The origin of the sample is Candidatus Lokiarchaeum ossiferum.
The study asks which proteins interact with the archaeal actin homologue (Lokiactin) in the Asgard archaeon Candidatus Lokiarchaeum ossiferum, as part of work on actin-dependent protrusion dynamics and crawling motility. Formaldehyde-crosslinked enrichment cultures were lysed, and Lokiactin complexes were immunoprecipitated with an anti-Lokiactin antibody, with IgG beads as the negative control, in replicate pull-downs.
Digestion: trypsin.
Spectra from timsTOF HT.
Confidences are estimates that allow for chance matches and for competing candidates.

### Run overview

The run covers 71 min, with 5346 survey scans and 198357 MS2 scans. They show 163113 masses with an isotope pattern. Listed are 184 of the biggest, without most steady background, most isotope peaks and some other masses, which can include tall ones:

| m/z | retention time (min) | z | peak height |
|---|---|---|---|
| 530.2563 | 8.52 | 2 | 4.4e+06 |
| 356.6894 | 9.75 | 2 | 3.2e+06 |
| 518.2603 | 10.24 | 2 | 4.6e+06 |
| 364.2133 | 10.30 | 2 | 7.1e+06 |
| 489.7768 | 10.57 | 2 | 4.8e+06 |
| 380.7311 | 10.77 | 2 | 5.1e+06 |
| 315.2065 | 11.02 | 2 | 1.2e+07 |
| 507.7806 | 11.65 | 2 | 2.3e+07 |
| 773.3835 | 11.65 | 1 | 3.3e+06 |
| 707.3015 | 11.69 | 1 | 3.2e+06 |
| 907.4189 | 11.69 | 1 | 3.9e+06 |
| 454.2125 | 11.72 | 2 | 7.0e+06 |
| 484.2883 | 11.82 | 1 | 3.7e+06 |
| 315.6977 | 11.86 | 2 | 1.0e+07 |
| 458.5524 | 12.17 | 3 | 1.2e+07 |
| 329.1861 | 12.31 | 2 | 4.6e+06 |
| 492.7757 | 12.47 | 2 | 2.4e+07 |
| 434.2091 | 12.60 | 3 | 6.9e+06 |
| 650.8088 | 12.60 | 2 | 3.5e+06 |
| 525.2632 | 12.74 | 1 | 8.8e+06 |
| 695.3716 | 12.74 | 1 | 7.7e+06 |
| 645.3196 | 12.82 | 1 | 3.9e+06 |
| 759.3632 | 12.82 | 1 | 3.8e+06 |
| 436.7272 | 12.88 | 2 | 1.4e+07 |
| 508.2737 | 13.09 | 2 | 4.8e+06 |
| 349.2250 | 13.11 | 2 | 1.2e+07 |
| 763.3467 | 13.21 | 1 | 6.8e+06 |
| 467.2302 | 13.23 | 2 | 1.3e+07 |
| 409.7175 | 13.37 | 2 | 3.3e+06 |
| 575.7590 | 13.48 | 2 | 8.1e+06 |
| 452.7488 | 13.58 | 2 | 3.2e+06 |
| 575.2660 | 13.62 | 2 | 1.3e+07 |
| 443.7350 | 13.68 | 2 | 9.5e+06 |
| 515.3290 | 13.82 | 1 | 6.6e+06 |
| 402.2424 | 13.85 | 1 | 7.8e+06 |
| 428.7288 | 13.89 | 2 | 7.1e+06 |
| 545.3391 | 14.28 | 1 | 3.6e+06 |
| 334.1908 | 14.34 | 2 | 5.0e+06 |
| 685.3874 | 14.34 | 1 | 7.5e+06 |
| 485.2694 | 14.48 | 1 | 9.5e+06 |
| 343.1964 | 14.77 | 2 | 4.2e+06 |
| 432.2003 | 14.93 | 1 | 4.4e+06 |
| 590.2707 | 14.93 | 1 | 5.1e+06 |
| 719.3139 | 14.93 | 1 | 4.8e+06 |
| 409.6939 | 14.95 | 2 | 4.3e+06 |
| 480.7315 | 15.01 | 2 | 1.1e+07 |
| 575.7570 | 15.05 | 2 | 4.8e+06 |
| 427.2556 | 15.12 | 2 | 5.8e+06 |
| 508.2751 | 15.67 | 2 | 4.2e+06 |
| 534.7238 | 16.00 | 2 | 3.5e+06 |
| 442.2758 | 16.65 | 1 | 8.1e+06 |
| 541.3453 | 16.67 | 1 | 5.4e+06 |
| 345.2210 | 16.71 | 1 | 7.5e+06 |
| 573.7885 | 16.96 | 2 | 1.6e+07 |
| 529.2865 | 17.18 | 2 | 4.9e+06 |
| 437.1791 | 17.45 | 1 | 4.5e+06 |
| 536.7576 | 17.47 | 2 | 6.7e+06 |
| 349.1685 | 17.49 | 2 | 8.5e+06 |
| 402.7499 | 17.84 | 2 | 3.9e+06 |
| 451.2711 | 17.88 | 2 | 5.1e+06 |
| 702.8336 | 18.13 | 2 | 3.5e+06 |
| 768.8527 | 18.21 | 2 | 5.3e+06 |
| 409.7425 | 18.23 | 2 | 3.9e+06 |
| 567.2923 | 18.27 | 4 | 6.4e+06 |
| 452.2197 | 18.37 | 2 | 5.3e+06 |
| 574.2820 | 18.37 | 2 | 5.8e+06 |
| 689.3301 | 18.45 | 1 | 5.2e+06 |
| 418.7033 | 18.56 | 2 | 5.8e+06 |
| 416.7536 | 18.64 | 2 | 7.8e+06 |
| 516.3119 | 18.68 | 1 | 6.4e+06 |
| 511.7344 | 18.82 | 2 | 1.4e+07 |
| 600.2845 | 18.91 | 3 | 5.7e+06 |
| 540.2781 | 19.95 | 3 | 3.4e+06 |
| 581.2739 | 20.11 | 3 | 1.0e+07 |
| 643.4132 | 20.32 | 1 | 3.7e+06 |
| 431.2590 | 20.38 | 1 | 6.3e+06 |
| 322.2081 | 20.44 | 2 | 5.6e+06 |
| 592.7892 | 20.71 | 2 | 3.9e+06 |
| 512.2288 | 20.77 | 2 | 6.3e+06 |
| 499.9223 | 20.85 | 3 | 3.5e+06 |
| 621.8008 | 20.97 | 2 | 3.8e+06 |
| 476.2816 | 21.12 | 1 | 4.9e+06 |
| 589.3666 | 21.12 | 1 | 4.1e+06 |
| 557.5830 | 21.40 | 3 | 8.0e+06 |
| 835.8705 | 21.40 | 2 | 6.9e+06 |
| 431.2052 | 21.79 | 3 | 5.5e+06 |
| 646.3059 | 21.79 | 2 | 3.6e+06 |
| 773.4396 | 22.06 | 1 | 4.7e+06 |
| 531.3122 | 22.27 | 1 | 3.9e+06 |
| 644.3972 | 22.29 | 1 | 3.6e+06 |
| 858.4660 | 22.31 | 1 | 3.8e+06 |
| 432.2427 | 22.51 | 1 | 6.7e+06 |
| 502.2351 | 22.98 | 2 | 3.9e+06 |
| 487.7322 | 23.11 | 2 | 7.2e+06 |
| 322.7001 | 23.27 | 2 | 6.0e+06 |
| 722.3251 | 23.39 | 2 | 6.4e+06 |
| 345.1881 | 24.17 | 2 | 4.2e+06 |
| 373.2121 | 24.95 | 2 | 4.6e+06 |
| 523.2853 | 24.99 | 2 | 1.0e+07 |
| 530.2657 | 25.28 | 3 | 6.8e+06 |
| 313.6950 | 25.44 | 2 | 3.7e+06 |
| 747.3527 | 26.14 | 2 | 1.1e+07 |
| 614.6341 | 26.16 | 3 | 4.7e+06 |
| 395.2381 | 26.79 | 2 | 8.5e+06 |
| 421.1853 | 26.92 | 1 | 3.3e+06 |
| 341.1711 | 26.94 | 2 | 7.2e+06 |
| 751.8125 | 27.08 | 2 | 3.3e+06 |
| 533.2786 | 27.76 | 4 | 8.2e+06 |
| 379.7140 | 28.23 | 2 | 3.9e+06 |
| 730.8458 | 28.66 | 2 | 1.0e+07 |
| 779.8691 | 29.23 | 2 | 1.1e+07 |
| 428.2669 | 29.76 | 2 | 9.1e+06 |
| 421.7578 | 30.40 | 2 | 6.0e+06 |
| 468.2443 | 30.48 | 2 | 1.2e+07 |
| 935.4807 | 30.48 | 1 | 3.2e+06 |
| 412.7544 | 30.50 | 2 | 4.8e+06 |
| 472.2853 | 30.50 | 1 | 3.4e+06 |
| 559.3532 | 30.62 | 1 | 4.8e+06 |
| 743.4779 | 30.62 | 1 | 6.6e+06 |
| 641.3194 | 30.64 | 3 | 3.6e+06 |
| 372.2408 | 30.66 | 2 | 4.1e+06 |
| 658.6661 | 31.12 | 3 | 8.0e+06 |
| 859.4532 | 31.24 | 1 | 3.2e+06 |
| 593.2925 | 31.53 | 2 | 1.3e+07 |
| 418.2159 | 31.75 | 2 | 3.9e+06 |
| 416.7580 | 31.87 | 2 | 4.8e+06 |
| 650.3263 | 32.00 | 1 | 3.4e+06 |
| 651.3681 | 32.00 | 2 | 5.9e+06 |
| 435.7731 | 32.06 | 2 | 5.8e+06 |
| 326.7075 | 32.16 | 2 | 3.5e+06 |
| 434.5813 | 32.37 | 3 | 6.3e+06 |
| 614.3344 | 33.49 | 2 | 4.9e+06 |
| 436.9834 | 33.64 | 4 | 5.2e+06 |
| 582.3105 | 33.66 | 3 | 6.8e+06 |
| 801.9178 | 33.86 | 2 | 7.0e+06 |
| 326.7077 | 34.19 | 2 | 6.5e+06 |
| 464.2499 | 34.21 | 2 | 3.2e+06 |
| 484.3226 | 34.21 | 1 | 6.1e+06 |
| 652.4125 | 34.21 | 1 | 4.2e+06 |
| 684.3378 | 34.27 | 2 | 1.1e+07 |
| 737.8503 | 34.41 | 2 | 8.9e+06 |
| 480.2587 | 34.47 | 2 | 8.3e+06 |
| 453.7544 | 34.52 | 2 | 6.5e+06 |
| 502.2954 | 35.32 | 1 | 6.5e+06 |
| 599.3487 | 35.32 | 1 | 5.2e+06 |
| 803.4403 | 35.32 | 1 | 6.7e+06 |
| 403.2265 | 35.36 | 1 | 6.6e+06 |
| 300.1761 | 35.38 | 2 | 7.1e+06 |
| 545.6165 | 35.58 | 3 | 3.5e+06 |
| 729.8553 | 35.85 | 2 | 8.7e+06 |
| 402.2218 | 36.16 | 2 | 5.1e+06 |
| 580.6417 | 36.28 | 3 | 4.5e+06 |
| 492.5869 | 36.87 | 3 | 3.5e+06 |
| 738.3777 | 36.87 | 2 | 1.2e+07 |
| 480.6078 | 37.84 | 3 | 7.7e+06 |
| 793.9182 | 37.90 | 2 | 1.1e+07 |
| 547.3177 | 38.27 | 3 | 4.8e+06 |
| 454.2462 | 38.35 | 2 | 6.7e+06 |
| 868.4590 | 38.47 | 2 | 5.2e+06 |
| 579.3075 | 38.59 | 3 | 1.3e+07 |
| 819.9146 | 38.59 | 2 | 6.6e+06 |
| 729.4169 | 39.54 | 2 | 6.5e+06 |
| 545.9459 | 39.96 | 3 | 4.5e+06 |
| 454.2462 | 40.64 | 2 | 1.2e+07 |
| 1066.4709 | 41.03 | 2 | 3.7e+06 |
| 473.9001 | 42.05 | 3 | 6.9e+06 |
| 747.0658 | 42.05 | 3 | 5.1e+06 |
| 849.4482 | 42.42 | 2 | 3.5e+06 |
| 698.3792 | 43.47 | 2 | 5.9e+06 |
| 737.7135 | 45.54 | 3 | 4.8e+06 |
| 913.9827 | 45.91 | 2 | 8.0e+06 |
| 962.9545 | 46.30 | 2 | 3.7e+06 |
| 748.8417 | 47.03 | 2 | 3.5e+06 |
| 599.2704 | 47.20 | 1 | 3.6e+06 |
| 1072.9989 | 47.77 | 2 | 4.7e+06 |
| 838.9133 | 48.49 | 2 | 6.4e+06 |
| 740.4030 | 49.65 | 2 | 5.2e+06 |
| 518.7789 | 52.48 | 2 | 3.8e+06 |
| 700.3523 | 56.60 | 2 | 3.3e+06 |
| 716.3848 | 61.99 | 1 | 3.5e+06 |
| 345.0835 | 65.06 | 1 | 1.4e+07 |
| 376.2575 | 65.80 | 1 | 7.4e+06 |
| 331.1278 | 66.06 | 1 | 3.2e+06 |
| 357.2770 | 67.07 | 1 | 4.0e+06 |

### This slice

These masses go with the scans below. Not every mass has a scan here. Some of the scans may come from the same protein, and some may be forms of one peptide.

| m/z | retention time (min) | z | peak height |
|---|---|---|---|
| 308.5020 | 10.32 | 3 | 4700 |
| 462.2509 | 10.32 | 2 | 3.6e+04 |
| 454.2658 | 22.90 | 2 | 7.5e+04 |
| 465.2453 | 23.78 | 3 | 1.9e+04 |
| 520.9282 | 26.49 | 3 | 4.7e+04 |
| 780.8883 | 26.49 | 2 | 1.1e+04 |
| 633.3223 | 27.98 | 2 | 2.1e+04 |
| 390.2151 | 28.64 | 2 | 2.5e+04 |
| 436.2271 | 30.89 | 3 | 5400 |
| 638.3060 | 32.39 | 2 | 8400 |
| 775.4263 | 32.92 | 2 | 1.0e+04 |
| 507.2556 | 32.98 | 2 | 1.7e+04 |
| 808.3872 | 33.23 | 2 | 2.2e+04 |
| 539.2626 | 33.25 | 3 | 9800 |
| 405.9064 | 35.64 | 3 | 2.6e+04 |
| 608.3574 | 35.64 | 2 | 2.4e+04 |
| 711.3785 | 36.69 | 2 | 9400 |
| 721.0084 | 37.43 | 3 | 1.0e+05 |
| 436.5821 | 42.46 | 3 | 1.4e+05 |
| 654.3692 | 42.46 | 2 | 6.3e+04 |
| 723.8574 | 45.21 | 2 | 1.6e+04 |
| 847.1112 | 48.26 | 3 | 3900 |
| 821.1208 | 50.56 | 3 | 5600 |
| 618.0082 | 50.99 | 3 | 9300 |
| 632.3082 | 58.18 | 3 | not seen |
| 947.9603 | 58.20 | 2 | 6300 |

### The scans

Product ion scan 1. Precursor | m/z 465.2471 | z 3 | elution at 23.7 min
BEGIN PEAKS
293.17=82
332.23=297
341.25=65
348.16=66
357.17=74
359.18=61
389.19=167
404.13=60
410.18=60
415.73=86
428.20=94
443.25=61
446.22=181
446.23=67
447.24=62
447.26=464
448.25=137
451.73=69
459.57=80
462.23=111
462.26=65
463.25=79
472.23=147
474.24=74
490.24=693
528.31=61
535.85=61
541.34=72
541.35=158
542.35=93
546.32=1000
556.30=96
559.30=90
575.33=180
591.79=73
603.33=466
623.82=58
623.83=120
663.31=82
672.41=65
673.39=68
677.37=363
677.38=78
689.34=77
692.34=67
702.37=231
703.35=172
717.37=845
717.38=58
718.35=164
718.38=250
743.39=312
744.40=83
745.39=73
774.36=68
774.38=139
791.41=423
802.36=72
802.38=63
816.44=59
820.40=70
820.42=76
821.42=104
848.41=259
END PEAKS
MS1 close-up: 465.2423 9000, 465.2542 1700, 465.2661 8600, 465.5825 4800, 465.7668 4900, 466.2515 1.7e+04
Best hit: RMTTINMVDGKK
Chance of being right: 0.99
Identified fragments: b5-H2O(2+) (293.17), y3 (332.23), int INM (359.18), y4 (447.26), precursor-NH3(3+) (459.57), b4-H2O (472.23), b8(2+) (474.24), b4 (490.24), y5-H2O (528.31), y5 (546.32), a5 (575.33), b5 (603.33), y6 (677.37), b6 (717.37), y7-NH3 (774.38), y7 (791.41), a7 (820.42), b7 (848.41)

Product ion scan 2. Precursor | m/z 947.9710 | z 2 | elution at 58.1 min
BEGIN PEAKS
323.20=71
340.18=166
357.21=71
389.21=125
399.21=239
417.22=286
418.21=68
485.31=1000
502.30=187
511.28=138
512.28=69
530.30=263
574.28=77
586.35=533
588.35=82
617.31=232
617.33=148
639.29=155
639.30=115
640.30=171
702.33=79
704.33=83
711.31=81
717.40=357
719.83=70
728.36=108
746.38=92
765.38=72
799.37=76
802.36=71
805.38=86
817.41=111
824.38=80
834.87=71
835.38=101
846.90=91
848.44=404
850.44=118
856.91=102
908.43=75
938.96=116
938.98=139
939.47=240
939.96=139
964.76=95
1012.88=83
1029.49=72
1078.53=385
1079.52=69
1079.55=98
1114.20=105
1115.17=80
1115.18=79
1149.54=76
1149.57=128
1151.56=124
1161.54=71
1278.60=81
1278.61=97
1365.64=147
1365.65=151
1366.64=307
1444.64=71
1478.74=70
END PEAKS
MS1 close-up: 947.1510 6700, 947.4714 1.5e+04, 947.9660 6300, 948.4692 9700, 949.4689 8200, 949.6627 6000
Best hit: IATMISEAETMMTPLQK
Chance of being right: 0.99
Identified fragments: b4-H2O (399.21), b4 (417.22), y4 (485.31), a5 (502.30), b5 (530.30), y5 (586.35), b6 (617.33), y6 (717.40), b7-H2O (728.36), b7 (746.38), y14(2+) (805.38), b8 (817.41), y15-H2O(2+) (846.90), y7 (848.44), precursor-H2O(2+) (938.96), precursor-NH3(2+) (939.47), b10-H2O (1029.49), y9 (1078.53), y10 (1149.57), y11 (1278.61), y12 (1365.64), y13 (1478.74)

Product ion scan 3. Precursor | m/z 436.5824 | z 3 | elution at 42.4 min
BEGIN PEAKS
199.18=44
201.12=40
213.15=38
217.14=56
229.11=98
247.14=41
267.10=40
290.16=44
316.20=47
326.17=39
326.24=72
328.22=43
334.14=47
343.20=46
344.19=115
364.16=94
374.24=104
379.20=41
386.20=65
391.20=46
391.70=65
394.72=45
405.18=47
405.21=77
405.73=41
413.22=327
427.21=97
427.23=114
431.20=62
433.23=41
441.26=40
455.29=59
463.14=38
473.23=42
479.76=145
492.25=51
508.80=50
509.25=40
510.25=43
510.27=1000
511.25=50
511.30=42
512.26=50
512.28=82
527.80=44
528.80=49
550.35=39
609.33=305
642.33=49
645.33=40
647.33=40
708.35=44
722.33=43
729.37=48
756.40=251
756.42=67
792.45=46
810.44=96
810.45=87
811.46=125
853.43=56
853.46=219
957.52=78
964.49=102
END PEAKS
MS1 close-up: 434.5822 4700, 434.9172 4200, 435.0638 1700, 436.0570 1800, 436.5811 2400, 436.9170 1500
Best hit: LLVEPFVPHEK
Chance of being right: 0.99
Identified fragments: a2 (199.18), b3 (326.24), int PHE (364.16), y3 (413.22), y7(2+) (427.23), b4 (455.29), y4-H2O (492.25), y4 (510.27), y5 (609.33), y6 (756.40), y7 (853.46), y8-H2O (964.49)

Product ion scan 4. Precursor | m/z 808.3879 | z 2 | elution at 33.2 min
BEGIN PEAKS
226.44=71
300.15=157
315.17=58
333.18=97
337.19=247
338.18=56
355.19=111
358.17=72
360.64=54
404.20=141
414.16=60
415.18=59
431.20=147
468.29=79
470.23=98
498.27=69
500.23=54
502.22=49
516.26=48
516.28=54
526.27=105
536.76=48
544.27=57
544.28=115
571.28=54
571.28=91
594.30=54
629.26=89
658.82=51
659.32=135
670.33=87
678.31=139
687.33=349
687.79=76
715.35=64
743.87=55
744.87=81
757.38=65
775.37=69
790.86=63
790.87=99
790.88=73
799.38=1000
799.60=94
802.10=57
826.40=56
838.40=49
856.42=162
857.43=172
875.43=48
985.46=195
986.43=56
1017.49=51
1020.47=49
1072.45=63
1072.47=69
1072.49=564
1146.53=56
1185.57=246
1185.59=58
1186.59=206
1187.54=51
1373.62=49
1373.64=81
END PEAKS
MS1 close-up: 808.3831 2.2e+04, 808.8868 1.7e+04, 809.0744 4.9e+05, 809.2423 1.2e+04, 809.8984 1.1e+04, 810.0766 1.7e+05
Best hit: ELGMISEGEVTHEGK
Chance of being right: 0.99
Identified fragments: b3 (300.15), y3-H2O (315.17), y3 (333.18), int EGEV (415.18), b4 (431.20), y4 (470.23), b5-H2O (526.27), b5 (544.28), y5 (571.28), y12(2+) (658.82), y13-H2O(2+) (678.31), y13(2+) (687.33), y14(2+) (743.87), y7 (799.38), y8-H2O (838.40), y8 (856.42), y9 (985.46), y10 (1072.49), b11 (1146.53), y11 (1185.57), y13 (1373.64)

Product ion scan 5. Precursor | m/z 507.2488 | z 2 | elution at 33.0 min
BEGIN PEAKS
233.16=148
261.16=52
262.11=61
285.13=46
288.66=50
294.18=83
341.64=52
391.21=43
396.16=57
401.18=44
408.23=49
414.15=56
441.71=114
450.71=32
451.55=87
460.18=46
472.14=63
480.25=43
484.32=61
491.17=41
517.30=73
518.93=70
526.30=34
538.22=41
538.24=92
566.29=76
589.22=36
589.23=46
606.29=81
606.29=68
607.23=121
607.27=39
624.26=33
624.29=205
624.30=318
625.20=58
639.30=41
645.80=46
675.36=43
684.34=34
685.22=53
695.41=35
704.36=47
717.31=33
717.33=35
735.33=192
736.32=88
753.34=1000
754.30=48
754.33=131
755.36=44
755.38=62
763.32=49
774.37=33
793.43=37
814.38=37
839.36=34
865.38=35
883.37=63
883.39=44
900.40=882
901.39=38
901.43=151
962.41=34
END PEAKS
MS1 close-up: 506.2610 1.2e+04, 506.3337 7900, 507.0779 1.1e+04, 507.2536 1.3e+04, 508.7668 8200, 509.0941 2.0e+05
Best hit: LFEESNFK
Chance of being right: 0.95
Identified fragments: a2 (233.16), b2 (261.16), y2 (294.18), y3 (408.23), y7-H2O(2+) (441.71), y7(2+) (450.71), b5 (606.29), y5-NH3 (607.27), y5 (624.30), y6-H2O (735.33), y6-NH3 (736.32), y6 (753.34), y7-NH3 (883.39), y7 (900.40)

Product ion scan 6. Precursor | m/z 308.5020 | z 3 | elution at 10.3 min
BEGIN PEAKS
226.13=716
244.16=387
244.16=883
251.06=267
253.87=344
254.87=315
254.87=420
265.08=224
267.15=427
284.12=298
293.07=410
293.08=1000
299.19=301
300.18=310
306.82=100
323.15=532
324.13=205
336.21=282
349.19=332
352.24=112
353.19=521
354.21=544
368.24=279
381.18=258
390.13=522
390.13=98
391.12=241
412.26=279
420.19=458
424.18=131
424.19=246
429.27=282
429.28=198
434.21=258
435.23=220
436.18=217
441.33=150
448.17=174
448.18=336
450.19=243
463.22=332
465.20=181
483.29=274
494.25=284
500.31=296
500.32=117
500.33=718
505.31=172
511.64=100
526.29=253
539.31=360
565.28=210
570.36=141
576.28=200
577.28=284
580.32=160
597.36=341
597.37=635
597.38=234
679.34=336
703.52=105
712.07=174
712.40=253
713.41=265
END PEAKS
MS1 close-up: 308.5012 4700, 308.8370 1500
Best hit: NPDPAGKPK
Chance of being right: 0.98
Identified fragments: y2 (244.16), y6(2+) (299.19), y4-NH3 (412.26), b4 (424.19), y4 (429.28), y5-NH3 (483.29), y5 (500.32), y6 (597.37), y7 (712.40)

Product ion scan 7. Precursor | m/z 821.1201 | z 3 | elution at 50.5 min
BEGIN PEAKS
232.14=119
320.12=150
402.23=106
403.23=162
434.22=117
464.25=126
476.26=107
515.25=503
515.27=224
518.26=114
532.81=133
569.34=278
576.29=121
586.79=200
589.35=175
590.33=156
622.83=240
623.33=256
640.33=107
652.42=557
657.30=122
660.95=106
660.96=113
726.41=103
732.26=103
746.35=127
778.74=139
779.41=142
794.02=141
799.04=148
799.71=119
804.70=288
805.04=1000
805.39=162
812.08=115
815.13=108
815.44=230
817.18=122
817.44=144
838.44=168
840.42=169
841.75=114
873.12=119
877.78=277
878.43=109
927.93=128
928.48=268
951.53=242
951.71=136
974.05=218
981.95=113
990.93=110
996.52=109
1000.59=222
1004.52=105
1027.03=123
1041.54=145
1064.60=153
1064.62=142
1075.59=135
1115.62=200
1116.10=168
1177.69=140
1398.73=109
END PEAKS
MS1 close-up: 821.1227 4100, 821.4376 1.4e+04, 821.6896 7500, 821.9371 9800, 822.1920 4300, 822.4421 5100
Best hit: AREIVPGDLLILNEGDKIPADGR
Chance of being right: 0.90
Identified fragments: y2 (232.14), b9(2+) (476.26), y5 (515.25), b10(2+) (532.81), b5 (569.34), b11(2+) (589.35), precursor-H2O(3+) (815.13), precursor-NH3(3+) (815.44), b8 (838.44), y9 (928.48), b9 (951.53), b18(2+) (974.05), b10 (1064.60), b21(2+) (1115.62), b11 (1177.69)

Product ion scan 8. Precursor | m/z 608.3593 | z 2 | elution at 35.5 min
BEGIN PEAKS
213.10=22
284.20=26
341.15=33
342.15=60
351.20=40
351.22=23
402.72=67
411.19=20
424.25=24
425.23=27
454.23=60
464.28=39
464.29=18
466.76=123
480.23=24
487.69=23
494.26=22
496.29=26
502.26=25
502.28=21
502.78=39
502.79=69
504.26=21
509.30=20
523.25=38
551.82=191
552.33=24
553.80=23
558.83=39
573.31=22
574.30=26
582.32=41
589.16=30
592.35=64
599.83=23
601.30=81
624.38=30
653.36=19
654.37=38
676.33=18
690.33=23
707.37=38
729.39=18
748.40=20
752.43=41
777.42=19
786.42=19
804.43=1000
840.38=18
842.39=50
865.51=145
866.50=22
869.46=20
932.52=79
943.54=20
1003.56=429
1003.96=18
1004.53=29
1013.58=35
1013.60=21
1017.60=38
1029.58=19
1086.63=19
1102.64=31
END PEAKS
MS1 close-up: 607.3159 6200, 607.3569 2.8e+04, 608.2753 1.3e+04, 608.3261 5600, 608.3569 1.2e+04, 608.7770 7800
Best hit: LVAKPDQLFGK
Chance of being right: 0.99
Identified fragments: b3 (284.20), int PDQ (341.15), y3 (351.20), y7(2+) (402.72), b8-H2O(2+) (424.25), int PDQL (454.23), y4 (464.29), y8(2+) (466.76), y9(2+) (502.28), y10(2+) (551.82), y5 (592.35), int PDQLF (601.30), b6 (624.38), y6 (707.37), b7 (752.43), y7-H2O (786.42), y7 (804.43), b8 (865.51), y8 (932.52), y9 (1003.56), y10 (1102.64)

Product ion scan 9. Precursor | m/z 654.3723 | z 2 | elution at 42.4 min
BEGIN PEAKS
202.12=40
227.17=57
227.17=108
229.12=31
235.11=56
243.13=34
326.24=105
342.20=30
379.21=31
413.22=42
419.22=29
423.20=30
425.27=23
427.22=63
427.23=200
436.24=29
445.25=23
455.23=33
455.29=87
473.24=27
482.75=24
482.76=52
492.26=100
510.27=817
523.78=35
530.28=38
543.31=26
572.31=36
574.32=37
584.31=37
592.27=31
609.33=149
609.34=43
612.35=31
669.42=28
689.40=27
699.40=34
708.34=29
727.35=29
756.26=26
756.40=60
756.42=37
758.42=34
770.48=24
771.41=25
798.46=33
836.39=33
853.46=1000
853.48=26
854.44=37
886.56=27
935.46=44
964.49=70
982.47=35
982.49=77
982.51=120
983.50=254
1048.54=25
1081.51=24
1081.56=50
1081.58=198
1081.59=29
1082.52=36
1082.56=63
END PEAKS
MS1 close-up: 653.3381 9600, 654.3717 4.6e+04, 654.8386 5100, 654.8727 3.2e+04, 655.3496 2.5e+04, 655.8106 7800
The same neutral mass as scan 3, at another charge and at about the same time. Recurring here: that scan's b3, b4, y3, y4, y5, y6, y7 and y7(2+).
Best hit: LLVEPFVPHEK
Chance of being right: 0.99
Identified fragments: b2 (227.17), int VE (229.12), b3 (326.24), y3 (413.22), y7(2+) (427.23), b4 (455.29), y8-H2O(2+) (482.75), y4-H2O (492.26), y4 (510.27), b10-H2O(2+) (572.31), y5 (609.33), b6 (699.40), y6 (756.40), a7 (770.48), b7 (798.46), y7 (853.46), y8-H2O (964.49), y8 (982.49), y9 (1081.58)

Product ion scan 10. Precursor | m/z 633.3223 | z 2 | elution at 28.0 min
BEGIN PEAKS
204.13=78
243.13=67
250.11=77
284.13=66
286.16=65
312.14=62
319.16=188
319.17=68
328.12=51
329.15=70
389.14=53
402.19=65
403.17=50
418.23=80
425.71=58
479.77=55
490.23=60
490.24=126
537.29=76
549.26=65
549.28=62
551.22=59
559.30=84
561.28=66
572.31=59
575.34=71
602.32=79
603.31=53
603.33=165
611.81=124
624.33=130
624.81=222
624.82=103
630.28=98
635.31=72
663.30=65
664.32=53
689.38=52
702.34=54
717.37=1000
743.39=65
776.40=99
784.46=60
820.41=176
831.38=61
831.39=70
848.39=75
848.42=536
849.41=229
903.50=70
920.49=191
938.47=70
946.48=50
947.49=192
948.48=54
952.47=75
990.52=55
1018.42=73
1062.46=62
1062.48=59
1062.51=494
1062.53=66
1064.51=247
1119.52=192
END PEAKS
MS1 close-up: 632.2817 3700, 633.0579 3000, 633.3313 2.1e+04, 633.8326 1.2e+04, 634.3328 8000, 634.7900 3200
Compared with scan 1, the neutral mass is about 128.09 Da lighter. Recurring here: that scan's b4, b5, b6 and b7. Moved by the same mass: scan 1's y4 to 319.16 (y3 here), y5 to 418.23 (y4 here), y6 to 549.28 (y5 here).
Best hit: RMTTINMVDGK
Chance of being right: 0.99
Identified fragments: y2 (204.13), y3 (319.16), y4 (418.23), b4 (490.24), y5 (549.28), a5 (575.34), b5 (603.33), precursor-H2O(2+) (624.33), precursor-NH3(2+) (624.81), y6 (663.30), a6 (689.38), b6 (717.37), y7 (776.40), a7 (820.41), b7-NH3 (831.39), b7 (848.42), b8 (947.49), b9 (1062.51), b10 (1119.52)

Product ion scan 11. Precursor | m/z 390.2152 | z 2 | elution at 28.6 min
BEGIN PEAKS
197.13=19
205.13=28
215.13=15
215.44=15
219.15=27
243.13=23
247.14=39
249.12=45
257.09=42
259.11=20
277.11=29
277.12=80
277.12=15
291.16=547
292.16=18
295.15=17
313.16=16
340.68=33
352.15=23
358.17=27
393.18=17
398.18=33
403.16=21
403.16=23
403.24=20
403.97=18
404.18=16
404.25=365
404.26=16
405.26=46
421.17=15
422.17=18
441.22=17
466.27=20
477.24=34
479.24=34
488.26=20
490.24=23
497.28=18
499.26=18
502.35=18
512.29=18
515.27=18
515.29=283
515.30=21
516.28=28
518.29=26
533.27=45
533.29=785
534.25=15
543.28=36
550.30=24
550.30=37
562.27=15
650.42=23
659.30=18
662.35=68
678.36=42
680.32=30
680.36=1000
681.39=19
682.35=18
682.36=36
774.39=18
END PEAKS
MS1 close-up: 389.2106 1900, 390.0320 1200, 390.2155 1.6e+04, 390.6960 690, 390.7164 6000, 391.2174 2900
Best hit: VFEISGK
Chance of being right: 0.90
Identified fragments: a2 (219.15), b2 (247.14), int FE-H2O (259.11), int FE (277.12), y3 (291.16), y6(2+) (340.68), b3-H2O (358.17), y4 (404.25), int FEIS (477.24), y5-H2O (515.29), y5-NH3 (516.28), y5 (533.29), y6-H2O (662.35), y6 (680.36)

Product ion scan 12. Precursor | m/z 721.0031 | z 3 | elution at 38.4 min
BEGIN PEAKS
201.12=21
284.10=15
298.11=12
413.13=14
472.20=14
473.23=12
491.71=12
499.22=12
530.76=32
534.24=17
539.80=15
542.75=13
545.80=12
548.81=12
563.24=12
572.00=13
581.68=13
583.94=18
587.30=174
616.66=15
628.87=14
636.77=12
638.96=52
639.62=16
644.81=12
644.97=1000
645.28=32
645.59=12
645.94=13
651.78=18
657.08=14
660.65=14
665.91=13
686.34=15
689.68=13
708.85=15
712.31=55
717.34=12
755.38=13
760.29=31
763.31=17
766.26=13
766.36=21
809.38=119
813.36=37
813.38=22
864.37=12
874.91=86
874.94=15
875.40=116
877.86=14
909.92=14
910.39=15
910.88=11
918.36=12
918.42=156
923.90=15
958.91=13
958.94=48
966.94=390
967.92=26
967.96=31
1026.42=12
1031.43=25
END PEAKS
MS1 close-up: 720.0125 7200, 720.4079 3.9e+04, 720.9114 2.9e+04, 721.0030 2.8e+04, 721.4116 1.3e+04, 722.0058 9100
Best hit: DIPSMSNQDIRDC(+57.02)HVFAR
Chance of being right: 0.90
Identified fragments: a2 (201.12), y8(2+) (530.76), y9(2+) (587.30), y10(2+) (644.81), y16(3+) (644.97), y11(2+) (708.85), y13(2+) (809.38), y14(2+) (874.91), y15-NH3(2+) (909.92), y15(2+) (918.42), y16(2+) (966.94)

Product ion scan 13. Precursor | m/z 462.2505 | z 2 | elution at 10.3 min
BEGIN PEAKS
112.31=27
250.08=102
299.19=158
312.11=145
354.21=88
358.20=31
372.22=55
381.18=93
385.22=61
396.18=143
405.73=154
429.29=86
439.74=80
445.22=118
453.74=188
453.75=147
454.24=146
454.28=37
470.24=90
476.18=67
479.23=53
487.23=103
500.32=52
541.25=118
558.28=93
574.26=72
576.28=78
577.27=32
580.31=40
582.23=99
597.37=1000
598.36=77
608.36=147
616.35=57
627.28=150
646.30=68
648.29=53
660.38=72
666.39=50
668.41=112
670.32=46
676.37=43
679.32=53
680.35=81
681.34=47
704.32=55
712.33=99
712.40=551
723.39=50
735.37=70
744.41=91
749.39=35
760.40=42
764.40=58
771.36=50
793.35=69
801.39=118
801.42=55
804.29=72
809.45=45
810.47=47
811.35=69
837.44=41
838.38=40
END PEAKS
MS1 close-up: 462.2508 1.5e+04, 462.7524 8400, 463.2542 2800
The same neutral mass as scan 6, in a different charge state and at about the same time. Recurring here: that scan's y4, y5, y6, y6(2+) and y7.
Best hit: NPDPAGKPK
Chance of being right: 0.99
Identified fragments: y6(2+) (299.19), int PAGK (354.21), y4 (429.29), precursor-NH3(2+) (453.74), y5 (500.32), y6 (597.37), y7 (712.40), y8 (809.45)

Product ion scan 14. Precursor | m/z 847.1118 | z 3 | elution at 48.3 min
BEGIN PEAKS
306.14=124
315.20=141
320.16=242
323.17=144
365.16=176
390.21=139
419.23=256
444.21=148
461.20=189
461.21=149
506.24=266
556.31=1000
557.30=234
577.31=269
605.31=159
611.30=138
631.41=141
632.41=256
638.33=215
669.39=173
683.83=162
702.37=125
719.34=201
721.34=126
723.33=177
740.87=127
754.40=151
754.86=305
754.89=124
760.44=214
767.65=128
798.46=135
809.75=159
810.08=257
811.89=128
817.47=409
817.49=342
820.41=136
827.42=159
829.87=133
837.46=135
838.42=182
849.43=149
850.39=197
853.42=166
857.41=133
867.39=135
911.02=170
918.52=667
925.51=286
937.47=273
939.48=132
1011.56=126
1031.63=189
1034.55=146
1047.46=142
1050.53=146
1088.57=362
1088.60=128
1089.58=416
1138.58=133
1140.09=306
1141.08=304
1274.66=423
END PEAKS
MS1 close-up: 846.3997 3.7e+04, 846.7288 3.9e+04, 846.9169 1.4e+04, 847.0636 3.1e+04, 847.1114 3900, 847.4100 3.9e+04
Best hit: LFEESNFKIEEAALTGESVAVKK
Chance of being right: 0.90
Identified fragments: b3 (390.21), y6 (631.41), b11(2+) (683.83), b12(2+) (719.34), b13(2+) (754.86), y7 (760.44), y8 (817.47), b15-NH3(2+) (853.42), b7 (867.39), y9 (918.52), y10 (1031.63), y21(2+) (1140.09)

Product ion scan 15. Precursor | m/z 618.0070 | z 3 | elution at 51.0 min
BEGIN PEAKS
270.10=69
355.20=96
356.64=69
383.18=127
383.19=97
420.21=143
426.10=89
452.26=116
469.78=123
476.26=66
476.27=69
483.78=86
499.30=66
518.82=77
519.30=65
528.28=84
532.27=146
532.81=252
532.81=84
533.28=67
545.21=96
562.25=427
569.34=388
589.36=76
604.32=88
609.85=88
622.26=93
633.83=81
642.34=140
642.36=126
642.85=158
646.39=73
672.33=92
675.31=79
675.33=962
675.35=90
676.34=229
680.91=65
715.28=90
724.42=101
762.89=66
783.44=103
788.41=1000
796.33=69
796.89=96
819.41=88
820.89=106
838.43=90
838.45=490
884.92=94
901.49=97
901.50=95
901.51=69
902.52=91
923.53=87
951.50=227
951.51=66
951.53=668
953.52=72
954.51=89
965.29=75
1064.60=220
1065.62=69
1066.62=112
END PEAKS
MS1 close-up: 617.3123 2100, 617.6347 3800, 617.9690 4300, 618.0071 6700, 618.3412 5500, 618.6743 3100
Relative to scan 7, the neutral mass is about 609.34 Da lighter. The peaks in common include scan 7's b5, b8, b9, b9(2+), b10, b10(2+) and b11(2+).
Best hit: AREIVPGDLLILNEGDK
Chance of being right: 0.90
Identified fragments: int PGDL (383.19), b4-H2O (452.26), b9(2+) (476.26), b10(2+) (532.81), y5-NH3 (545.21), y5 (562.25), b5 (569.34), b11(2+) (589.36), y12-NH3(2+) (633.83), y12(2+) (642.34), y12(2+) iso1 (642.85), y6 (675.33), y7 (788.41), b8 (838.45), y8 (901.50), a9 (923.53), b9 (951.53), b10 (1064.60)

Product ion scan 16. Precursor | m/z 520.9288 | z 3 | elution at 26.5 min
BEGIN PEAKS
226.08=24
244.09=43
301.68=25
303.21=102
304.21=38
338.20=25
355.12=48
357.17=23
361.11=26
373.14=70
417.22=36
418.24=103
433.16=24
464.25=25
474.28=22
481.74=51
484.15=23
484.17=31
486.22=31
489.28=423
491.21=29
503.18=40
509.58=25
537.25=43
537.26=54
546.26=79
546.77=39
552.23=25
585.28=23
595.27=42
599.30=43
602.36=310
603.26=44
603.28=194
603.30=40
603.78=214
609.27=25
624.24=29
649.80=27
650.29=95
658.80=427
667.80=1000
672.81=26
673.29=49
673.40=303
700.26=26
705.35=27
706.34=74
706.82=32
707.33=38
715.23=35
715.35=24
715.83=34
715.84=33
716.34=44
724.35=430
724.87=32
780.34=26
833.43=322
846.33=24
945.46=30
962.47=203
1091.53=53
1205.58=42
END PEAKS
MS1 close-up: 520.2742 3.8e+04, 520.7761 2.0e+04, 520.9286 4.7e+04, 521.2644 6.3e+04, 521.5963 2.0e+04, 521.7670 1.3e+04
Best hit: IIENEEC(+57.02)ALADRK
Chance of being right: 0.99
Identified fragments: y2 (303.21), b3-H2O (338.20), int ENE-H2O (355.12), int IEN (357.17), int ENE (373.14), y7(2+) (417.22), y3 (418.24), y8(2+) (481.74), y4 (489.28), y9-H2O(2+) (537.25), y9(2+) (546.26), b5 (599.30), y5 (602.36), y10(2+) (603.28), y10(2+) iso1 (603.78), y11-H2O(2+) (658.80), y11(2+) (667.80), y6 (673.40), y12-H2O(2+) (715.35), y12-NH3(2+) (715.83), y12(2+) (724.35), y7 (833.43), y8 (962.47)

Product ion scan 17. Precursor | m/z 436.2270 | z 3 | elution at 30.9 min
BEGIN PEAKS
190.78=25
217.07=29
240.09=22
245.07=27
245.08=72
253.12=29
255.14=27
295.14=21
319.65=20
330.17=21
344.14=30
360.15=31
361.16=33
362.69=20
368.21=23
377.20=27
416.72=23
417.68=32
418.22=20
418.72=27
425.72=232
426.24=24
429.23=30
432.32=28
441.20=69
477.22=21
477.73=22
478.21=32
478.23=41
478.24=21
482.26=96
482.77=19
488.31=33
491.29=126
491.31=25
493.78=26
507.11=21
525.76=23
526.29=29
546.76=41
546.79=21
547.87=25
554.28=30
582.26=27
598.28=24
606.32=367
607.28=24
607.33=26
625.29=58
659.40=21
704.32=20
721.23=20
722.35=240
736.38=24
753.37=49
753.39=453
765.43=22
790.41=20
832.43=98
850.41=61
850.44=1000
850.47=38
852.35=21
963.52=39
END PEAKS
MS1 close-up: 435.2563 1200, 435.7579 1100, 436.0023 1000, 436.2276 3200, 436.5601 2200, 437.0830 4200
Best hit: VDEIPFDSTRK
Chance of being right: 0.99
Identified fragments: int DE (245.08), b3 (344.14), int PFD (360.15), y6(2+) (377.20), y7-H2O(2+) (416.72), y7(2+) (425.72), y8(2+) (482.26), y4 (491.29), a5 (526.29), y9(2+) (546.79), b5 (554.28), y5 (606.32), y6 (753.39), y7-H2O (832.43), y7 (850.44), y8 (963.52)

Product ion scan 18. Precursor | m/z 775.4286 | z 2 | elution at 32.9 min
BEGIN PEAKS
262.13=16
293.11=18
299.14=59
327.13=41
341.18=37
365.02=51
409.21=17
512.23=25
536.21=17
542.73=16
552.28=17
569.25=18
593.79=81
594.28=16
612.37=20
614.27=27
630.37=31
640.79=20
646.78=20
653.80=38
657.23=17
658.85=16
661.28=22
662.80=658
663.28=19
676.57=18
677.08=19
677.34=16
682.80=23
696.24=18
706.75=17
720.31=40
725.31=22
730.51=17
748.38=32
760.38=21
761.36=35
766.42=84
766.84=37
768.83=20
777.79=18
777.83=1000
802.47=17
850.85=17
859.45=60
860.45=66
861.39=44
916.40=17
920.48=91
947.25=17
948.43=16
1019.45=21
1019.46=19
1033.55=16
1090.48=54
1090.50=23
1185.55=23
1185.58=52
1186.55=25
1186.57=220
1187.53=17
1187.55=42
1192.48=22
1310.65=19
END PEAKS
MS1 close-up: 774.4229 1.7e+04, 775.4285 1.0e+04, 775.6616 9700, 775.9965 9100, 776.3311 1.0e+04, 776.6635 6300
Best hit: KLSTSITAGLSSADAK
Chance of being right: 0.60
Identified fragments: y12-NH3(2+) (552.28), b6-H2O (612.37), b6 (630.37), y8 (748.38), precursor-H2O(2+) (766.42), b8 (802.47), y10 (920.48), y11 (1033.55)

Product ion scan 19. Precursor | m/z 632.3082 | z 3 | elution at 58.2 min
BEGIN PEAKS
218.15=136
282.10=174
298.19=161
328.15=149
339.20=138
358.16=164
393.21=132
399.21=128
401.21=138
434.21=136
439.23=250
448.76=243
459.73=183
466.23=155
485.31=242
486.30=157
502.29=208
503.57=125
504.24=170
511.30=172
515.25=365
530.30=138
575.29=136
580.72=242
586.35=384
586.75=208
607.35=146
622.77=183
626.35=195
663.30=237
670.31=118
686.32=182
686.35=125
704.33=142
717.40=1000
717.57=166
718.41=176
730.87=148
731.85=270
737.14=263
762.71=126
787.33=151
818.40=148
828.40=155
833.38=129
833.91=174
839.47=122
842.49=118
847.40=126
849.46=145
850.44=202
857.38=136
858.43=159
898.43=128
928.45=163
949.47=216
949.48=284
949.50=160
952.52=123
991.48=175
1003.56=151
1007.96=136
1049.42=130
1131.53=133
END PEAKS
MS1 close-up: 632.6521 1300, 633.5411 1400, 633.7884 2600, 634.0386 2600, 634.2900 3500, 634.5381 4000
Same neutral mass as scan 2, in a different charge state and at about the same time. Shared peaks include that scan's b5, y4, y5 and y6.
Best hit: IATMISEAETMMTPLQK
Chance of being right: 0.90
Identified fragments: b4-H2O (399.21), int ISEA (401.21), y4 (485.31), b5 (530.30), y10(2+) (575.29), y5 (586.35), y6 (717.40), y15-NH3(2+) (847.40), b9-H2O (928.45), y8 (949.48)

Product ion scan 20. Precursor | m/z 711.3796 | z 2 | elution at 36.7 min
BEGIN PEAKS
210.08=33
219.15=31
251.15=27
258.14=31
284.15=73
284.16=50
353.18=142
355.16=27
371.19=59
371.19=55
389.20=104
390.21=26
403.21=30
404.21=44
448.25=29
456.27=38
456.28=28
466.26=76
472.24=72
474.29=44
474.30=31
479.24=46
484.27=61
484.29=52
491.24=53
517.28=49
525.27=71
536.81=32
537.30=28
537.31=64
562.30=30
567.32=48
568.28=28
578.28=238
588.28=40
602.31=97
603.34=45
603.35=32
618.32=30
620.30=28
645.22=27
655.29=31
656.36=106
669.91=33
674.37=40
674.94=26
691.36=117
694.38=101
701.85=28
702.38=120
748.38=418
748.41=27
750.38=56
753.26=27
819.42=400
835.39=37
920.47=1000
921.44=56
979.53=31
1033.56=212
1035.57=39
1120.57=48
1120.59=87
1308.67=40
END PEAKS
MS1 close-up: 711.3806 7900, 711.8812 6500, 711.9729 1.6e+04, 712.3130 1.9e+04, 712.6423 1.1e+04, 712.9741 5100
Best hit: LSTSITAGLSSADAK
Chance of being right: 0.99
Identified fragments: b3-H2O (284.16), b4-H2O (371.19), b4 (389.20), y4 (404.21), b5-H2O (484.27), y5 (491.24), y11(2+) (517.28), y6 (578.28), y13-H2O(2+) (602.31), b6 (603.34), b7-H2O (656.36), b7 (674.37), y7 (691.36), precursor-H2O(2+) (702.38), y8 (748.38), y9 (819.42), y10 (920.47), y11 (1033.56), y12 (1120.59), y14 (1308.67)

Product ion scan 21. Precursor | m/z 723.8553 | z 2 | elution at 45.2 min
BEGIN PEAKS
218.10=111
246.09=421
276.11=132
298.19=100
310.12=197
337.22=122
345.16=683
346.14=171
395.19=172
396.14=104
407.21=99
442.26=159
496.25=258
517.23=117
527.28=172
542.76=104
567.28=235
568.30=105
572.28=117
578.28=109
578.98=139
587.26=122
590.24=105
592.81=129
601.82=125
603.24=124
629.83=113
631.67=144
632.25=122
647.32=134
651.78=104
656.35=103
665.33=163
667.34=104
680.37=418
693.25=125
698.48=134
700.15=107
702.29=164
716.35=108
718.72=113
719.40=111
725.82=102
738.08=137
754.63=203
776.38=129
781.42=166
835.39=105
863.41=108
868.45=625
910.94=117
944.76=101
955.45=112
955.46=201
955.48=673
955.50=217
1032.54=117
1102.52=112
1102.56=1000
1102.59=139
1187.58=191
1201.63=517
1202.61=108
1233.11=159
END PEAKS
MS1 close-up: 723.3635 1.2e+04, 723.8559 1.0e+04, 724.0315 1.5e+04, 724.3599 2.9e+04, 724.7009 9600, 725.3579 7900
Best hit: NMVFSSTLATYGR
Chance of being right: 0.99
Identified fragments: a2 (218.10), b2 (246.09), b3 (345.16), y4 (496.25), y5 (567.28), y11-NH3(2+) (592.81), y6 (680.37), y7 (781.42), b8-NH3 (863.41), y8 (868.45), y9 (955.48), y10 (1102.56), y11 (1201.63)

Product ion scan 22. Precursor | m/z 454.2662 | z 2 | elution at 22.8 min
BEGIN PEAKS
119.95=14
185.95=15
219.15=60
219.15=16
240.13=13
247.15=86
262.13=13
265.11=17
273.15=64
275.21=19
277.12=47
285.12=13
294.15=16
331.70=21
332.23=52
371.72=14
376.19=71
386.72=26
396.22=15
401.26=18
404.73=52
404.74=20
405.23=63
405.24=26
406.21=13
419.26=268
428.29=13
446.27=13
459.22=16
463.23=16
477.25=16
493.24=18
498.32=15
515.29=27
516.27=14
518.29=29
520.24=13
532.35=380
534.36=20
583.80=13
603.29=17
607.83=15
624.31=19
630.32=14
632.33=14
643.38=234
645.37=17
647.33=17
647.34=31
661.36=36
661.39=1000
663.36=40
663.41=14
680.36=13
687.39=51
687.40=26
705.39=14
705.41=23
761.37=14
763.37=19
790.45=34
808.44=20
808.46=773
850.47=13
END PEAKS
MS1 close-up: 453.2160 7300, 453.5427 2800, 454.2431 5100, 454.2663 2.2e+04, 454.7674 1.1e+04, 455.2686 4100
Relative to scan 11, this peptide measures about 128.10 Da heavier. The peaks in common include that scan's b2. Shifted by that mass, divided by the ion's charge: scan 11's y3 to 419.26 (y4 here), y4 to 532.35 (y5 here), y5 to 661.39 (y6 here), y6 to 808.46 (y7 here), y6(2+) to 404.74 (y7(2+) here).
Best hit: VFEISGKK
Chance of being right: 0.99
Identified fragments: a2 (219.15), b2 (247.15), y2 (275.21), int FE (277.12), y3 (332.23), b3 (376.19), y7-NH3(2+) (396.22), y4-H2O (401.26), y7(2+) (404.74), y4 (419.26), y5 (532.35), y6-H2O (643.38), y6 (661.39), y7-H2O (790.45), y7 (808.46)

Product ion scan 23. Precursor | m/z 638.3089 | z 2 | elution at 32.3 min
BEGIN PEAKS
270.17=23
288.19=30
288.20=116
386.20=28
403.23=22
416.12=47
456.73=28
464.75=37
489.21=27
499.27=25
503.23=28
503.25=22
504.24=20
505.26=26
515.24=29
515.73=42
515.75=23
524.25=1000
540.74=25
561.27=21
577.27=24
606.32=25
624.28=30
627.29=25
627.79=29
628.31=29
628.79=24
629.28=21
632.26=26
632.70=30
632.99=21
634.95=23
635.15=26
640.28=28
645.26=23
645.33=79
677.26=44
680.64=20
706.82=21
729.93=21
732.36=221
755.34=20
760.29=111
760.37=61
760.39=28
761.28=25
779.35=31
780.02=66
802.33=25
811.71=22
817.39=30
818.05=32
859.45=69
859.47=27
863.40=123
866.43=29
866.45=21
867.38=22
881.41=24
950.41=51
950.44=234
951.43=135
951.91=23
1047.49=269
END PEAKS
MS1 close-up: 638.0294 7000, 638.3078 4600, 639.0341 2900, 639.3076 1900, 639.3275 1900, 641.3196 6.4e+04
Best hit: DIPSMSNQDIR
Chance of being right: 0.99
Identified fragments: y2 (288.20), y3-NH3 (386.20), y3 (403.23), y9-H2O(2+) (515.24), y9-NH3(2+) (515.73), y9(2+) (524.25), y5-NH3 (628.31), int PSMSNQ (645.26), y5 (645.33), y6 (732.36), y7 (863.40), y8 (950.44), y9 (1047.49)

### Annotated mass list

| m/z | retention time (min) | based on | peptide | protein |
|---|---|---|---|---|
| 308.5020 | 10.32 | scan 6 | NPDPAGKPK | ATP citrate synthase (A0ABY6HKG4) |
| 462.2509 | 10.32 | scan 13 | NPDPAGKPK | ATP citrate synthase (A0ABY6HKG4) |
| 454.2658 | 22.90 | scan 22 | VFEISGKK | ATP citrate synthase (A0ABY6HKG4) |
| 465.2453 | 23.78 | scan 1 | RMTTINMVDGKK | Potassium-transporting ATPase ATP-binding subunit (A0ABY6HPD0) |
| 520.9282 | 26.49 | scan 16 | IIENEEC(+57.02)ALADRK | Potassium-transporting ATPase ATP-binding subunit (A0ABY6HPD0) |
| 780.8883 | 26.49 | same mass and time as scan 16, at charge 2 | IIENEEC(+57.02)ALADRK | Potassium-transporting ATPase ATP-binding subunit (A0ABY6HPD0) |
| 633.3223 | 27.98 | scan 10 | RMTTINMVDGK | Potassium-transporting ATPase ATP-binding subunit (A0ABY6HPD0) |
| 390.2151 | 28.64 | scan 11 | VFEISGK | ATP citrate synthase (A0ABY6HKG4) |
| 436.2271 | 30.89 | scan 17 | VDEIPFDSTRK | Potassium-transporting ATPase ATP-binding subunit (A0ABY6HPD0) |
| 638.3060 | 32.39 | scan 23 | DIPSMSNQDIR | Potassium-transporting ATPase ATP-binding subunit (A0ABY6HPD0) |
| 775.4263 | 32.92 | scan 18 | KLSTSITAGLSSADAK (uncertain) | Potassium-transporting ATPase ATP-binding subunit (A0ABY6HPD0), if the peptide is right |
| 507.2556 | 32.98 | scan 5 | LFEESNFK | Potassium-transporting ATPase ATP-binding subunit (A0ABY6HPD0) |
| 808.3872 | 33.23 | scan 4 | ELGMISEGEVTHEGK | Potassium-transporting ATPase ATP-binding subunit (A0ABY6HPD0) |
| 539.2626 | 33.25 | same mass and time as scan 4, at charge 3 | ELGMISEGEVTHEGK | Potassium-transporting ATPase ATP-binding subunit (A0ABY6HPD0) |
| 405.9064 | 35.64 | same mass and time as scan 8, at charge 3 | LVAKPDQLFGK | ATP citrate synthase (A0ABY6HKG4) |
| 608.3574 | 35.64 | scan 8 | LVAKPDQLFGK | ATP citrate synthase (A0ABY6HKG4) |
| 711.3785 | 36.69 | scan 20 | LSTSITAGLSSADAK | Potassium-transporting ATPase ATP-binding subunit (A0ABY6HPD0) |
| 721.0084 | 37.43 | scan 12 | DIPSMSNQDIRDC(+57.02)HVFAR | Potassium-transporting ATPase ATP-binding subunit (A0ABY6HPD0) |
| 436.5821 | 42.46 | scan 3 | LLVEPFVPHEK | ATP citrate synthase (A0ABY6HKG4) |
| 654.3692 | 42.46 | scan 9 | LLVEPFVPHEK | ATP citrate synthase (A0ABY6HKG4) |
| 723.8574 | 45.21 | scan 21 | NMVFSSTLATYGR | Potassium-transporting ATPase ATP-binding subunit (A0ABY6HPD0) |
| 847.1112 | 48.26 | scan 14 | LFEESNFKIEEAALTGESVAVKK | Potassium-transporting ATPase ATP-binding subunit (A0ABY6HPD0) |
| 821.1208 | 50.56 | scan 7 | AREIVPGDLLILNEGDKIPADGR | Potassium-transporting ATPase ATP-binding subunit (A0ABY6HPD0) |
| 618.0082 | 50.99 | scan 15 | AREIVPGDLLILNEGDK | Potassium-transporting ATPase ATP-binding subunit (A0ABY6HPD0) |
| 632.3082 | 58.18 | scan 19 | IATMISEAETMMTPLQK | Potassium-transporting ATPase ATP-binding subunit (A0ABY6HPD0) |
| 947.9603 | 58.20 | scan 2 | IATMISEAETMMTPLQK | Potassium-transporting ATPase ATP-binding subunit (A0ABY6HPD0) |

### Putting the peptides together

- Scans 1, 2, 4, 5, 7, 10, 12, 14, 15, 16, 17, 19, 20, 21 and 23: 14 peptides of Potassium-transporting ATPase ATP-binding subunit (NEF87_001576, A0ABY6HPD0). These scans cover residues 26-40, 151-196, 200-225, 242-258, 463-485 and 603-635 of its 961 residues. Scan 18 may belong here too.
- Scans 3, 6, 8, 9, 11, 13 and 22: 5 peptides of ATP citrate synthase (NEF87_000073, A0ABY6HKG4). These scans cover residues 56-66, 93-100, 106-116 and 332-340 of its 427 residues.